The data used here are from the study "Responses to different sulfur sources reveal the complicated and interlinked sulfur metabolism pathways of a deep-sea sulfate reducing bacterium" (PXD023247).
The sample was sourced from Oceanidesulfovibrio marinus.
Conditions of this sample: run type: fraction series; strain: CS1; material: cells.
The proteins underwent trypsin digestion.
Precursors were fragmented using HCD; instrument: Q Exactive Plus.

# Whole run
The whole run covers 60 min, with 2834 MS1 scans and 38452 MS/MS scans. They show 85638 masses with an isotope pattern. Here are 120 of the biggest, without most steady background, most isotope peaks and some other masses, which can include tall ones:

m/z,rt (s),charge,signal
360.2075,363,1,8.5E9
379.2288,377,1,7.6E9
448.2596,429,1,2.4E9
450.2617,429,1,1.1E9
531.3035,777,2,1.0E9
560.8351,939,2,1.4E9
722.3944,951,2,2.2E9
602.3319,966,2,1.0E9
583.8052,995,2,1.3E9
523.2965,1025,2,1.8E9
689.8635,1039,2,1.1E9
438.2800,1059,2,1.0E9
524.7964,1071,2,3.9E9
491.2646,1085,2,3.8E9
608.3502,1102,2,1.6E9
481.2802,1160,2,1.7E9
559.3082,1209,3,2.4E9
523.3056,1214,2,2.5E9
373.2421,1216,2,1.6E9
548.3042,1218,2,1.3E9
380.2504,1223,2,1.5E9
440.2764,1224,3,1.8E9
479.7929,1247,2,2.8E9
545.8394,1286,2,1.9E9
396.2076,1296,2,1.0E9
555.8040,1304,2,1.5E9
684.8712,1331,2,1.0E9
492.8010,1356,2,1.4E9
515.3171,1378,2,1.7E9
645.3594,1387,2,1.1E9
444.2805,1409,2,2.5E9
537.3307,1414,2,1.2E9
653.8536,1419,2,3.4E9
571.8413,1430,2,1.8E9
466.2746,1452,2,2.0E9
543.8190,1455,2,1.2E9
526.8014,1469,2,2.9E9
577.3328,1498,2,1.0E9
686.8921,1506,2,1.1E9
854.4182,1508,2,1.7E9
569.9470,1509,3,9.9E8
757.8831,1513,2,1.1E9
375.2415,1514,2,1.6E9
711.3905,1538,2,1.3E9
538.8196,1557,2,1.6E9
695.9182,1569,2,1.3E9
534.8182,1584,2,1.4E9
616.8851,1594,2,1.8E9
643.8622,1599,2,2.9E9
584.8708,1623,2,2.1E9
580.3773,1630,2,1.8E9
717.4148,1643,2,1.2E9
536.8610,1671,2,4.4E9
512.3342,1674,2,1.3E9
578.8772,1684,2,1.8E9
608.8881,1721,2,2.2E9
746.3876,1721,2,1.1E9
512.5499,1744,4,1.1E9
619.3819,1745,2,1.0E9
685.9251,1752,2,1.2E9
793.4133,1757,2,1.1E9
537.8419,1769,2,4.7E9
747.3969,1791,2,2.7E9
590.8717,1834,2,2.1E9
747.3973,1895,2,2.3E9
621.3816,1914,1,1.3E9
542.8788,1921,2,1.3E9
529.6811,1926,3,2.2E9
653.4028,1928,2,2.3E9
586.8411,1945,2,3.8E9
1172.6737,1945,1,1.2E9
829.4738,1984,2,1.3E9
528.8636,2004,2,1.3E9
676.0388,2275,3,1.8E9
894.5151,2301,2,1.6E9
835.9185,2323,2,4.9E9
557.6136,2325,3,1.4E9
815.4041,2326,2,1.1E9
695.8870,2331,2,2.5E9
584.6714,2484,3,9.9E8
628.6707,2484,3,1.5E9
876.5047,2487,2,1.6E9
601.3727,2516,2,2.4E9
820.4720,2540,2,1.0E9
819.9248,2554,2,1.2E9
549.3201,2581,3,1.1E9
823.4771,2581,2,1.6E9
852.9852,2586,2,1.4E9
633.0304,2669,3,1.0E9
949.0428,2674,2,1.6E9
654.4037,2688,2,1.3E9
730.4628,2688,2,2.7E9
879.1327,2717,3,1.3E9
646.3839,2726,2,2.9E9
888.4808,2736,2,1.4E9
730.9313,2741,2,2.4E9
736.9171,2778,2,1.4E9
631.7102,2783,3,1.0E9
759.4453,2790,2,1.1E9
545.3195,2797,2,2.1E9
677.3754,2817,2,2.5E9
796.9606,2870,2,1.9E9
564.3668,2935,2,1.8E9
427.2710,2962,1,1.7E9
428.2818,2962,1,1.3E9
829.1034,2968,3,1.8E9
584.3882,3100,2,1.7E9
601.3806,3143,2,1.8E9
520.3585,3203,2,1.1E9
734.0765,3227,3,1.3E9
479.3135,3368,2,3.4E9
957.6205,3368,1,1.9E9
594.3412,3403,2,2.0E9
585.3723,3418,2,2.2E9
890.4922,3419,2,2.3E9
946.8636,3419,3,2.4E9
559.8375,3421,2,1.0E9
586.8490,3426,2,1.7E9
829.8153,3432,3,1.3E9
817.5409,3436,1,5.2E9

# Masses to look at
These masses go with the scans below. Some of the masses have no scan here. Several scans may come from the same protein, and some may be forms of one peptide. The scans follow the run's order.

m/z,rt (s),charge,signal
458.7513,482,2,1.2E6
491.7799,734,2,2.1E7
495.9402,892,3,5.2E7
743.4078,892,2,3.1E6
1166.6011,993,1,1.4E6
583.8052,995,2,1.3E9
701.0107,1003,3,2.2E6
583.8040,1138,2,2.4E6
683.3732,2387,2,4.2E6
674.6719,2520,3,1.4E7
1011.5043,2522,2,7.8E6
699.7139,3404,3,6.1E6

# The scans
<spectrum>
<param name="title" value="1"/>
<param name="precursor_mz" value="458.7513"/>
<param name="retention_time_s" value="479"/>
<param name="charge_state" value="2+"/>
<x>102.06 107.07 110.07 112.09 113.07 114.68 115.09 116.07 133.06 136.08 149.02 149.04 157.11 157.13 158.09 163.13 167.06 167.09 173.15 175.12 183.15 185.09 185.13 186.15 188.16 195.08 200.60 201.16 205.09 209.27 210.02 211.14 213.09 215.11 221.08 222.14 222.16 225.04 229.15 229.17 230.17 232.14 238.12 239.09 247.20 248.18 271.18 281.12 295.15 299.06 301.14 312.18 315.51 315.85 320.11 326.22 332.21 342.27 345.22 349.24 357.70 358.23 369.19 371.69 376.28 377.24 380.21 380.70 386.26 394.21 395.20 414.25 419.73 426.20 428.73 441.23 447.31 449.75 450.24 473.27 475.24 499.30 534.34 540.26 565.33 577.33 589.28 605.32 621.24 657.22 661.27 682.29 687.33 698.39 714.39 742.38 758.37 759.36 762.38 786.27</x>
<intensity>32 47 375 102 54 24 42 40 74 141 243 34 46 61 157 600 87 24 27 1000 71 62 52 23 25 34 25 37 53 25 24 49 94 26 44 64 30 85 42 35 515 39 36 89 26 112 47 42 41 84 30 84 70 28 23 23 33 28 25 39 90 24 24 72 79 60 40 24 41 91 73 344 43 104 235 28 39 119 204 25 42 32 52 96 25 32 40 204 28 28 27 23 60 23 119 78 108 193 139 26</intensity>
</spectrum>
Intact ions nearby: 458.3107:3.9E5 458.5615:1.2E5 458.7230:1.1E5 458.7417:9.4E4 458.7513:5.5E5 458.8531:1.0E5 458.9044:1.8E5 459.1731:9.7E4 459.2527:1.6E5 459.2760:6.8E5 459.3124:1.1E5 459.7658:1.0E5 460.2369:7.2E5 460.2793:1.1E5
Proposed sequence: no confident match

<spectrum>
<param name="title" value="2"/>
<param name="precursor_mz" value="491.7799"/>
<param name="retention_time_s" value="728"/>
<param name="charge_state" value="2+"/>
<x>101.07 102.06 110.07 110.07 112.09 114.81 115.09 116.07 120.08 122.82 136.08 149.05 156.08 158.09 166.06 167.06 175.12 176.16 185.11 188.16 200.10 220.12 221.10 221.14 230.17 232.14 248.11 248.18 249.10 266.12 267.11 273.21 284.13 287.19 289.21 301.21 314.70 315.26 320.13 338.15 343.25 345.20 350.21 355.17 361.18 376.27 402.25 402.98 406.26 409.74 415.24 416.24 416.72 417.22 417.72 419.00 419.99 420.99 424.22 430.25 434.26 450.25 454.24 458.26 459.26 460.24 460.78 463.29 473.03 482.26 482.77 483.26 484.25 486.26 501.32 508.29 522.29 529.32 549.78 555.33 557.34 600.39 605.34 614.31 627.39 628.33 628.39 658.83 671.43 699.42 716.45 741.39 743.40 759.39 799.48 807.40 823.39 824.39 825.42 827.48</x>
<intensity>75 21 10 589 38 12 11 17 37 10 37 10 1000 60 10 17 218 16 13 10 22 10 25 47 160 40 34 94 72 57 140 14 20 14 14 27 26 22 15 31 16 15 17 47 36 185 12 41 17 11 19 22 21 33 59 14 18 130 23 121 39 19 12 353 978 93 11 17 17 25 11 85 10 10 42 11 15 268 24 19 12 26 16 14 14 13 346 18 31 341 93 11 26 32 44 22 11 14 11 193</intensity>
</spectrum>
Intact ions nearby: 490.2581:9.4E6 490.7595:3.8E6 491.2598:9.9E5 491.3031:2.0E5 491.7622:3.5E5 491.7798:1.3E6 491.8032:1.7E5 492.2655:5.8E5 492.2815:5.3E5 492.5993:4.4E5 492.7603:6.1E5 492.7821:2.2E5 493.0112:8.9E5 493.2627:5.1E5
Proposed sequence: [TMT6plex]-AEVVAQH
Certainty: near certain, 99%
Protein: Rhodanese-like domain-containing protein (DQK91_14105, A0A6P1ZFZ2)
Labelled peaks:
- 101.07: imm Q
- 102.06: imm E
- 110.07: imm H
- 156.08: y1
- 200.10: AQ internal
- 230.17: intact tag
- 266.12: y2-H2O
- 267.11: y2-NH3
- 273.21: a1
- 284.13: y2
- 301.21: b1
- 338.15: y3-NH3
- 355.17: y3
- 402.25: a2
- 430.25: b2
- 454.24: y4
- 482.77: prec-H2O++
- 483.26: prec-NH3++
- 501.32: a3
- 529.32: b3
- 600.39: a4
- 628.39: b4
- 671.43: a5
- 699.42: b5
- 799.48: a6
- 827.48: b6

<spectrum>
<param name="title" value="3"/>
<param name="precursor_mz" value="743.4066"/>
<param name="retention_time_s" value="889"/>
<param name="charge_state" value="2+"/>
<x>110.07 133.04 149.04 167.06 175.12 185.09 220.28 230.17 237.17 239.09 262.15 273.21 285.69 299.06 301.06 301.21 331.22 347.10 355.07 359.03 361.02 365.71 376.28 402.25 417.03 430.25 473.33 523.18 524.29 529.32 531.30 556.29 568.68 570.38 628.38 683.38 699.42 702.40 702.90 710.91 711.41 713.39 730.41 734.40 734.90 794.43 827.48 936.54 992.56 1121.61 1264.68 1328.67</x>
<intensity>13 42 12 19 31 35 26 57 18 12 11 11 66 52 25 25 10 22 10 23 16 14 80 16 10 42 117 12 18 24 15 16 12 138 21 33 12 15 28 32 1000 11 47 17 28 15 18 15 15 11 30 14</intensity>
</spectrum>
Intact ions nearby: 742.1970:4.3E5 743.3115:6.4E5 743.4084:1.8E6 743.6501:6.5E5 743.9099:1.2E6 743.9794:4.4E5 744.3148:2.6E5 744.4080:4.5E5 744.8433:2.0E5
Relative to scan 2, the neutral mass is about 503.25 Da heavier. Shared peaks include scan 2's b1, b2, b3, b4, b5 and b6.
Proposed sequence: [TMT6plex]-AEVVAQHM[Oxidation]ISR
Certainty: very likely, 90%
Protein: Rhodanese-like domain-containing protein (DQK91_14105, A0A6P1ZFZ2)
Labelled peaks:
- 110.07: imm H
- 175.12: y1
- 230.17: intact tag
- 262.15: y2
- 273.21: a1
- 301.21: b1
- 402.25: a2
- 430.25: b2
- 529.32: b3
- 556.29: b8++
- 628.38: b4
- 699.42: b5
- 711.41: prec-CH4SO++
- 734.40: prec-H2O++
- 734.90: prec-NH3++
- 794.43: y7-CH4SO
- 827.48: b6
- 992.56: y9-CH4SO
- 1121.61: y10-CH4SO

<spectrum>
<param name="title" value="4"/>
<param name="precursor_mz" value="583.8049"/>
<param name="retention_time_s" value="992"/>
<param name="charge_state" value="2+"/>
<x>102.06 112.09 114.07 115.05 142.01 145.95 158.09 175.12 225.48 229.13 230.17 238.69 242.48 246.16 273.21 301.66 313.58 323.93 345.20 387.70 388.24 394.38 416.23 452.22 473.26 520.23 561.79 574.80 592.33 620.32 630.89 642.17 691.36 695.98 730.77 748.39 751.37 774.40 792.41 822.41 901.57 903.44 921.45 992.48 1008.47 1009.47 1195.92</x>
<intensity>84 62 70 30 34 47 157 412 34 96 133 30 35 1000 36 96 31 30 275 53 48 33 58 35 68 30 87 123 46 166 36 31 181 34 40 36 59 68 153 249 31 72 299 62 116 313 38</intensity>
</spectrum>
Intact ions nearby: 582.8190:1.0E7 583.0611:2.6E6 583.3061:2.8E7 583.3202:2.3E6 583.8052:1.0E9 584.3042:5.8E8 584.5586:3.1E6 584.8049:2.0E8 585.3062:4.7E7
Proposed sequence: [TMT6plex]-DAGFATEAR
Certainty: near certain, 99%
Protein: Rhodanese-like domain-containing protein (DQK91_14105, A0A6P1ZFZ2)
Labelled peaks:
- 102.06: imm E
- 112.09: imm R-NH3
- 158.09: y1-NH3
- 175.12: y1
- 229.13: y2-NH3
- 230.17: intact tag
- 246.16: y2
- 345.20: b1
- 388.24: a2
- 416.23: b2
- 473.26: b3
- 574.80: prec-H2O++
- 592.33: a4
- 620.32: b4
- 691.36: b5
- 751.37: y7
- 774.40: b6-H2O
- 792.41: b6
- 822.41: y8
- 903.44: b7-H2O
- 921.45: b7
- 992.48: b8

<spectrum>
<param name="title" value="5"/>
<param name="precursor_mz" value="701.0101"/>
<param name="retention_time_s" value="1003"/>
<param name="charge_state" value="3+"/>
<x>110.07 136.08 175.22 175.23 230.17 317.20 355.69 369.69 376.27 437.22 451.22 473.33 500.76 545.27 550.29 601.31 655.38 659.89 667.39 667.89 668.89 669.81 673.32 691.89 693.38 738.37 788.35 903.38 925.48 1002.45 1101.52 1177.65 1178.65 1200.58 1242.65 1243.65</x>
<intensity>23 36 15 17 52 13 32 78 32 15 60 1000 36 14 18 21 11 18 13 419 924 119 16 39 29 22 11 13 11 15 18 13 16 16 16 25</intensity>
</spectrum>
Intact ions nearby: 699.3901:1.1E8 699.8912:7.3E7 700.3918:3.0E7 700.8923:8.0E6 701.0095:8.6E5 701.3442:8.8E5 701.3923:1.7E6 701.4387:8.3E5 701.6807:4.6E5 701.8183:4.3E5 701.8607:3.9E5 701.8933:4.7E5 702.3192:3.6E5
Proposed sequence: [TMT6plex]-QENHYVVVDDQPGESR
Certainty: very likely, 90%
Protein: Rhodanese-like domain-containing protein (DQK91_14105, A0A6P1ZFZ2)
Labelled peaks:
- 110.07: imm H
- 136.08: imm Y
- 230.17: intact tag
- 369.69: b4++
- 451.22: b5++
- 500.76: b6++
- 545.27: y5
- 550.29: b7++
- 601.31: b3
- 673.32: y6
- 738.37: b4
- 788.35: y7
- 903.38: y8
- 1002.45: y9
- 1101.52: y10
- 1200.58: y11

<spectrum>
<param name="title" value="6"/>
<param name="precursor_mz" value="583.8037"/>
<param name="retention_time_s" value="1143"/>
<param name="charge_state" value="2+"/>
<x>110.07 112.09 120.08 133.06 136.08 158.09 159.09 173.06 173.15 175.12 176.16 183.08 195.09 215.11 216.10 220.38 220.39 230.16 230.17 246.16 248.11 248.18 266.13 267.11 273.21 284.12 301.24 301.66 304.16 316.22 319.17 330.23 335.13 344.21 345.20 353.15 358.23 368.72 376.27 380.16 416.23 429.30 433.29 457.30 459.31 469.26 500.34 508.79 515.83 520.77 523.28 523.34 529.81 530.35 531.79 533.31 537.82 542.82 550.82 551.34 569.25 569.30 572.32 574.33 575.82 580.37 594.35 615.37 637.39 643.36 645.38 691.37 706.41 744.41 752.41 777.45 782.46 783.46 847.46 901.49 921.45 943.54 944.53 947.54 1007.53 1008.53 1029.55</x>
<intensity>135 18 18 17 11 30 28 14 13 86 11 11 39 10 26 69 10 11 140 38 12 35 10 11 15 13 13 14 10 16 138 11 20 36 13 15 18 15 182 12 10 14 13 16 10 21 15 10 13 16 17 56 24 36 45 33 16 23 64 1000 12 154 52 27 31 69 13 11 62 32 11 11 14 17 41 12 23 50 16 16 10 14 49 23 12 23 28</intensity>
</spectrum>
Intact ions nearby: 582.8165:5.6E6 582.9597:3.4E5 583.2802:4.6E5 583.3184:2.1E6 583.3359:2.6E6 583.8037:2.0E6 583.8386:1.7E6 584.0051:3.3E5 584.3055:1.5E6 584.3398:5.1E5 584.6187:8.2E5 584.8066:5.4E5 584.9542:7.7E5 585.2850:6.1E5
The same precursor as scan 4, but 3 min later. Recurring here: scan 4's b1, b2, b5, b7, y1 and y2.
Proposed sequence: [TMT6plex]-DAGFATEAR
Certainty: very likely, 90%
Protein: Rhodanese-like domain-containing protein (DQK91_14105, A0A6P1ZFZ2)
Labelled peaks:
- 112.09: imm R-NH3
- 120.08: imm F
- 158.09: y1-NH3
- 175.12: y1
- 230.17: intact tag
- 246.16: y2
- 345.20: b1
- 416.23: b2
- 691.37: b5
- 921.45: b7

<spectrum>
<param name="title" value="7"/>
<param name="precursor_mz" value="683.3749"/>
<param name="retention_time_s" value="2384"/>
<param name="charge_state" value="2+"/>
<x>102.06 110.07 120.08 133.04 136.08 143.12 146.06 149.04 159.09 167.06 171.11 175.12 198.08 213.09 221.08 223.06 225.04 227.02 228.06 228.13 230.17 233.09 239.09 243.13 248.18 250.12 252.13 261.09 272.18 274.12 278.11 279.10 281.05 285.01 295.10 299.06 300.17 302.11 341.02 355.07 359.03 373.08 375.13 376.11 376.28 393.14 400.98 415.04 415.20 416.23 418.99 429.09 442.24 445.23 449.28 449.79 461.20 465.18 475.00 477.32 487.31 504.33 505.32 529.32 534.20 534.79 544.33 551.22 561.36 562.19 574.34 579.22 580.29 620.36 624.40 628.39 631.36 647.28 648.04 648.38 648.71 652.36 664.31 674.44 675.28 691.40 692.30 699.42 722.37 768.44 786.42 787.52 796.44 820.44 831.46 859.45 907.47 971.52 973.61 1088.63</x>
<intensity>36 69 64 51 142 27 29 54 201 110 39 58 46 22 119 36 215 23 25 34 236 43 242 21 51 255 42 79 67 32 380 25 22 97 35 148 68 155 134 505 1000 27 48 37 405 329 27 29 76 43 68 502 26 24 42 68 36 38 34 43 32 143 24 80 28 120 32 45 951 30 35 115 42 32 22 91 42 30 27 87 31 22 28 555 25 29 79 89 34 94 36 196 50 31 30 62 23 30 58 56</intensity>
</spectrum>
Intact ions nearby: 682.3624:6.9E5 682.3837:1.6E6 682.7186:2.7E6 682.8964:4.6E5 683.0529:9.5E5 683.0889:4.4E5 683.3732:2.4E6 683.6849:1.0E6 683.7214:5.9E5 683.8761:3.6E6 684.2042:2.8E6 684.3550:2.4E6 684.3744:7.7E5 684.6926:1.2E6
Proposed sequence: NYDWLIGQK[TMT6plex]
Certainty: near certain, 99%
Protein: Rhodanese-like domain-containing protein (DQK91_14105, A0A6P1ZFZ2)
Labelled peaks:
- 136.08: imm Y
- 159.09: imm W
- 230.17: intact tag
- 250.12: a2
- 261.09: b2-NH3
- 278.11: b2
- 375.13: b3-H2O
- 376.11: b3-NH3
- 376.28: y1
- 393.14: b3
- 415.20: DWL internal
- 465.18: YDW internal
- 487.31: y6++
- 504.33: y2
- 544.33: y3-NH3
- 551.22: a4
- 561.36: y3
- 562.19: b4-NH3
- 579.22: b4
- 664.31: a5
- 674.44: y4
- 675.28: b5-NH3
- 692.30: b5
- 787.52: y5
- 973.61: y6
- 1088.63: y7

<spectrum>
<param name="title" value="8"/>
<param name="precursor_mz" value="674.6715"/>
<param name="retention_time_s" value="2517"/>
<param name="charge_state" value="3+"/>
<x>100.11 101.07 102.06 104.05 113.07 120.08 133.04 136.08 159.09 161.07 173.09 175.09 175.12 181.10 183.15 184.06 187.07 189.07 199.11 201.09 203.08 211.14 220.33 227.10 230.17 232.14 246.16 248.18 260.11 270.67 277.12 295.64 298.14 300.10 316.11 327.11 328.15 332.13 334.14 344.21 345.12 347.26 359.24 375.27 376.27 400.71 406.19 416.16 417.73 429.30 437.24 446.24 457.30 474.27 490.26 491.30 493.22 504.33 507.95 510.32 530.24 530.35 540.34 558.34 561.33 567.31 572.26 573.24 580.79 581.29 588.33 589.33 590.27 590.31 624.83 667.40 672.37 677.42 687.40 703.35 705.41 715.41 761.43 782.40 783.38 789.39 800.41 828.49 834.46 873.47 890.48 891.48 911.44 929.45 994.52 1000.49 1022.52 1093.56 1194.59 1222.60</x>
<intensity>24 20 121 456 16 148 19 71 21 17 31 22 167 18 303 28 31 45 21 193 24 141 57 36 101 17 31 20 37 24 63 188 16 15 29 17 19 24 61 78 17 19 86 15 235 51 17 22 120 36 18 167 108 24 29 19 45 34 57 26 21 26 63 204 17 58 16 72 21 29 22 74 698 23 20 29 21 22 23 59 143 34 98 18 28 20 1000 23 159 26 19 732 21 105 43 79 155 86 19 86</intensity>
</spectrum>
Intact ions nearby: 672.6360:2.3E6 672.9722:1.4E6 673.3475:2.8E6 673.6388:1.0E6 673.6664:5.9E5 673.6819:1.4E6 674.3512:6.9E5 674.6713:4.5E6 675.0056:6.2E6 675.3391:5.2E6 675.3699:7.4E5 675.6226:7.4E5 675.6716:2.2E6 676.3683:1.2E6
Proposed sequence: [TMT6plex]-NITFEGMAEPLPSC[Carbamidomethyl]AR
Certainty: near certain, 99%
Protein: Exopolyphosphatase (DQK91_06970, A0A6P1ZKI2)
Labelled peaks:
- 102.06: imm E
- 104.05: imm M
- 120.08: imm F
- 133.04: imm C(cam)
- 161.07: GM-CO internal
- 173.09: AE-CO internal
- 175.09: MA-CO internal
- 175.12: y1
- 183.15: PL-CO internal
- 187.07: EG internal
- 189.07: GM internal
- 199.11: EP-CO internal
- 201.09: AE internal
- 203.08: MA internal
- 211.14: PL internal
- 227.10: EP internal
- 230.17: intact tag
- 246.16: y2
- 260.11: GMA internal
- 277.12: FE internal
- 295.64: y5++
- 298.14: AEP internal
- 327.11: PSC[Carbamidomethyl]-H2O internal
- 332.13: MAE internal
- 334.14: FEG internal
- 344.21: b1
- 345.12: PSC[Carbamidomethyl] internal
- 400.71: y7++
- 406.19: y3
- 416.16: PSC[Carbamidomethyl]A internal
- 429.30: a2
- 437.24: EPLP internal
- 457.30: b2
- 493.22: y4
- 530.35: a3
- 540.34: b3-H2O
- 558.34: b3
- 572.26: y5-H2O
- 573.24: y5-NH3
- 590.27: y5
- 677.42: a4
- 687.40: b4-H2O
- 703.35: y6
- 705.41: b4
- 782.40: y7-H2O
- 783.38: y7-NH3
- 800.41: y7
- 834.46: b5
- 873.47: b6-H2O
- 891.48: b6
- 911.44: y8-H2O
- 929.45: y8
- 994.52: a7
- 1000.49: y9
- 1022.52: b7
- 1093.56: b8
- 1222.60: b9

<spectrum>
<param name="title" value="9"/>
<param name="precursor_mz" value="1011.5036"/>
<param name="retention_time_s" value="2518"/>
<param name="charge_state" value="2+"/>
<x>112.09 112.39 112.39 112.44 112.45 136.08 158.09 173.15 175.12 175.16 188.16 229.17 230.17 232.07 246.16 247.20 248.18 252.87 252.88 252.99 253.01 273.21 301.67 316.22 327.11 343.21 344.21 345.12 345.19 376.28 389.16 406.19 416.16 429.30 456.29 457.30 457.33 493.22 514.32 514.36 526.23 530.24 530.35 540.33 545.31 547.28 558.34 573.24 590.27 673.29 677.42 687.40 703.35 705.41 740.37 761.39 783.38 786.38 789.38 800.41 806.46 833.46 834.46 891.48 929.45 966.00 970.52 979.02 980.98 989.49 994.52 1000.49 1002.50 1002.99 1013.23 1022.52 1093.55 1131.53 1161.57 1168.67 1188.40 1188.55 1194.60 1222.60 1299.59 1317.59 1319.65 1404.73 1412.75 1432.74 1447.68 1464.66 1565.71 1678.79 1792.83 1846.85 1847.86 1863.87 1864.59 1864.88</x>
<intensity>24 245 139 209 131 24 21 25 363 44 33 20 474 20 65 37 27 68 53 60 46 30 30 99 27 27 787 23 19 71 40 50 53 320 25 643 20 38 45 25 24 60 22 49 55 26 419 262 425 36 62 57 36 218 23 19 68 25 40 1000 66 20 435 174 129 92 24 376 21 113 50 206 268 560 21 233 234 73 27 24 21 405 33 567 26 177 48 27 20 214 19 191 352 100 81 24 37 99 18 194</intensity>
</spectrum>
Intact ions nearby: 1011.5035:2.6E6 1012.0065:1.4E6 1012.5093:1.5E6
The same neutral mass as scan 8, in a different charge state and at about the same time. Recurring here: that scan's y2, y3, y4, y5, y6, y7, y8 and y9.
Proposed sequence: [TMT6plex]-NITFEGMAEPLPSC[Carbamidomethyl]AR
Certainty: near certain, 99%
Protein: Exopolyphosphatase (DQK91_06970, A0A6P1ZKI2)
Labelled peaks:
- 112.09: imm R-NH3
- 158.09: y1-NH3
- 175.12: y1
- 230.17: intact tag
- 232.07: C[Carbamidomethyl]A internal
- 246.16: y2
- 316.22: a1
- 327.11: PSC[Carbamidomethyl]-H2O internal
- 344.21: b1
- 345.12: PSC[Carbamidomethyl] internal
- 389.16: y3-NH3
- 406.19: y3
- 416.16: PSC[Carbamidomethyl]A internal
- 429.30: a2
- 457.30: b2
- 493.22: y4
- 530.35: a3
- 540.33: b3-H2O
- 558.34: b3
- 573.24: y5-NH3
- 590.27: y5
- 677.42: a4
- 687.40: b4-H2O
- 703.35: y6
- 705.41: b4
- 783.38: y7-NH3
- 800.41: y7
- 806.46: a5
- 834.46: b5
- 891.48: b6
- 929.45: y8
- 994.52: a7
- 1000.49: y9
- 1002.50: prec-H2O++
- 1002.99: prec-NH3++
- 1022.52: b7
- 1093.55: b8
- 1131.53: y10
- 1188.55: y11
- 1194.60: a9
- 1222.60: b9
- 1299.59: y12-H2O
- 1317.59: y12
- 1319.65: b10
- 1404.73: a11
- 1432.74: b11
- 1464.66: y13
- 1565.71: y14
- 1678.79: y15

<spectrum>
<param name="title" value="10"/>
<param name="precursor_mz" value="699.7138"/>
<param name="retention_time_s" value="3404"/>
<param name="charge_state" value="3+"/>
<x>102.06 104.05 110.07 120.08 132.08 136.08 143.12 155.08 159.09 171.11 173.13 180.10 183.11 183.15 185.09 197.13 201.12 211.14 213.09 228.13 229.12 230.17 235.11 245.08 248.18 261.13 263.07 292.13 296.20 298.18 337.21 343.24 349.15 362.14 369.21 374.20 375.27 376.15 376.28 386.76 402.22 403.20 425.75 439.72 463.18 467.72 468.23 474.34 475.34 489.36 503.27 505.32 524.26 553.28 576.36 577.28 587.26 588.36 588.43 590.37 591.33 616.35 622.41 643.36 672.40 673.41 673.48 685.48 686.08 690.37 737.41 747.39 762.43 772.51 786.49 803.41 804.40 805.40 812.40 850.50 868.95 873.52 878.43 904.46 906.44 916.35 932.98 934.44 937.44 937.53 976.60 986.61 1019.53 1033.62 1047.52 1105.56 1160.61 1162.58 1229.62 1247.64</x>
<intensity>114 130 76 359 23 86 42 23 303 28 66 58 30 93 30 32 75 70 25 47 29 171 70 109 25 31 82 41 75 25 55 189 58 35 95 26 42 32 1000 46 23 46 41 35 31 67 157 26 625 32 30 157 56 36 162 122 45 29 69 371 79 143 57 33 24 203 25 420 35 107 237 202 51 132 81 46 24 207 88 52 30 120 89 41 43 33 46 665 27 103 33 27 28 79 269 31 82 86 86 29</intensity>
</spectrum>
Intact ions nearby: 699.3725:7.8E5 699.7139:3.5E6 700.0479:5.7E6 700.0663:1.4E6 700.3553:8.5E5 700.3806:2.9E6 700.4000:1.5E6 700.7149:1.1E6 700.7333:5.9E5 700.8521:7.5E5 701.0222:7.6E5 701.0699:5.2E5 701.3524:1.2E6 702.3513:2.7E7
Proposed sequence: [TMT6plex]-TMDIDEILSLM[Oxidation]DVK[TMT6plex]
Certainty: near certain, 99%
Protein: Exopolyphosphatase (DQK91_06970, A0A6P1ZKI2)
Labelled peaks:
- 102.06: imm E
- 104.05: imm M
- 173.13: LS-CO internal
- 183.11: LS-H2O internal
- 201.12: LS internal
- 229.12: DI internal
- 230.17: intact tag
- 245.08: DE internal
- 261.13: LM[Oxidation] internal
- 263.07: M[Oxidation]D internal
- 337.21: y4-CH4SO++
- 362.14: M[Oxidation]DV internal
- 369.21: y4++
- 376.15: LM[Oxidation]D internal
- 376.28: y1
- 425.75: y5++
- 463.18: SLM[Oxidation]D internal
- 475.34: y2
- 577.28: b3
- 590.37: y3
- 673.41: y4-CH4SO
- 690.37: b4
- 737.41: y4
- 786.49: y5-CH4SO
- 805.40: b5
- 850.50: y5
- 873.52: y6-CH4SO
- 906.44: a6
- 934.44: b6
- 986.61: y7-CH4SO
- 1019.53: a7
- 1047.52: b7
- 1160.61: b8
- 1229.62: b9-H2O
- 1247.64: b9

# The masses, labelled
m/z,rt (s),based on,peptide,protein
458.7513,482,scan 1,no label,-
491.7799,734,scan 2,[TMT6plex]-AEVVAQH,Rhodanese-like domain-containing protein (A0A6P1ZFZ2)
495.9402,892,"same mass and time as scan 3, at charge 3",[TMT6plex]-AEVVAQHM[Oxidation]ISR,Rhodanese-like domain-containing protein (A0A6P1ZFZ2)
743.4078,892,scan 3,[TMT6plex]-AEVVAQHM[Oxidation]ISR,Rhodanese-like domain-containing protein (A0A6P1ZFZ2)
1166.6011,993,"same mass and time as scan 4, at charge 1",[TMT6plex]-DAGFATEAR,Rhodanese-like domain-containing protein (A0A6P1ZFZ2)
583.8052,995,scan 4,[TMT6plex]-DAGFATEAR,Rhodanese-like domain-containing protein (A0A6P1ZFZ2)
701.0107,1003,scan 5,[TMT6plex]-QENHYVVVDDQPGESR,Rhodanese-like domain-containing protein (A0A6P1ZFZ2)
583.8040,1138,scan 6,[TMT6plex]-DAGFATEAR,Rhodanese-like domain-containing protein (A0A6P1ZFZ2)
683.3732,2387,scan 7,NYDWLIGQK[TMT6plex],Rhodanese-like domain-containing protein (A0A6P1ZFZ2)
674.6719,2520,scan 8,[TMT6plex]-NITFEGMAEPLPSC[Carbamidomethyl]AR,Exopolyphosphatase (A0A6P1ZKI2)
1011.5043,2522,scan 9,[TMT6plex]-NITFEGMAEPLPSC[Carbamidomethyl]AR,Exopolyphosphatase (A0A6P1ZKI2)
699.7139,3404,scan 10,[TMT6plex]-TMDIDEILSLM[Oxidation]DVK[TMT6plex],Exopolyphosphatase (A0A6P1ZKI2)

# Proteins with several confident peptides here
- Scans 2, 3, 4, 5, 6 and 7: 5 peptides of Rhodanese-like domain-containing protein (DQK91_14105, A0A6P1ZFZ2). These scans cover residues 79-114 and 131-139 of its 139 residues.
- Scans 8, 9 and 10: 2 peptides of Exopolyphosphatase (DQK91_06970, A0A6P1ZKI2). These scans cover residues 74-89 and 167-180 of its 306 residues.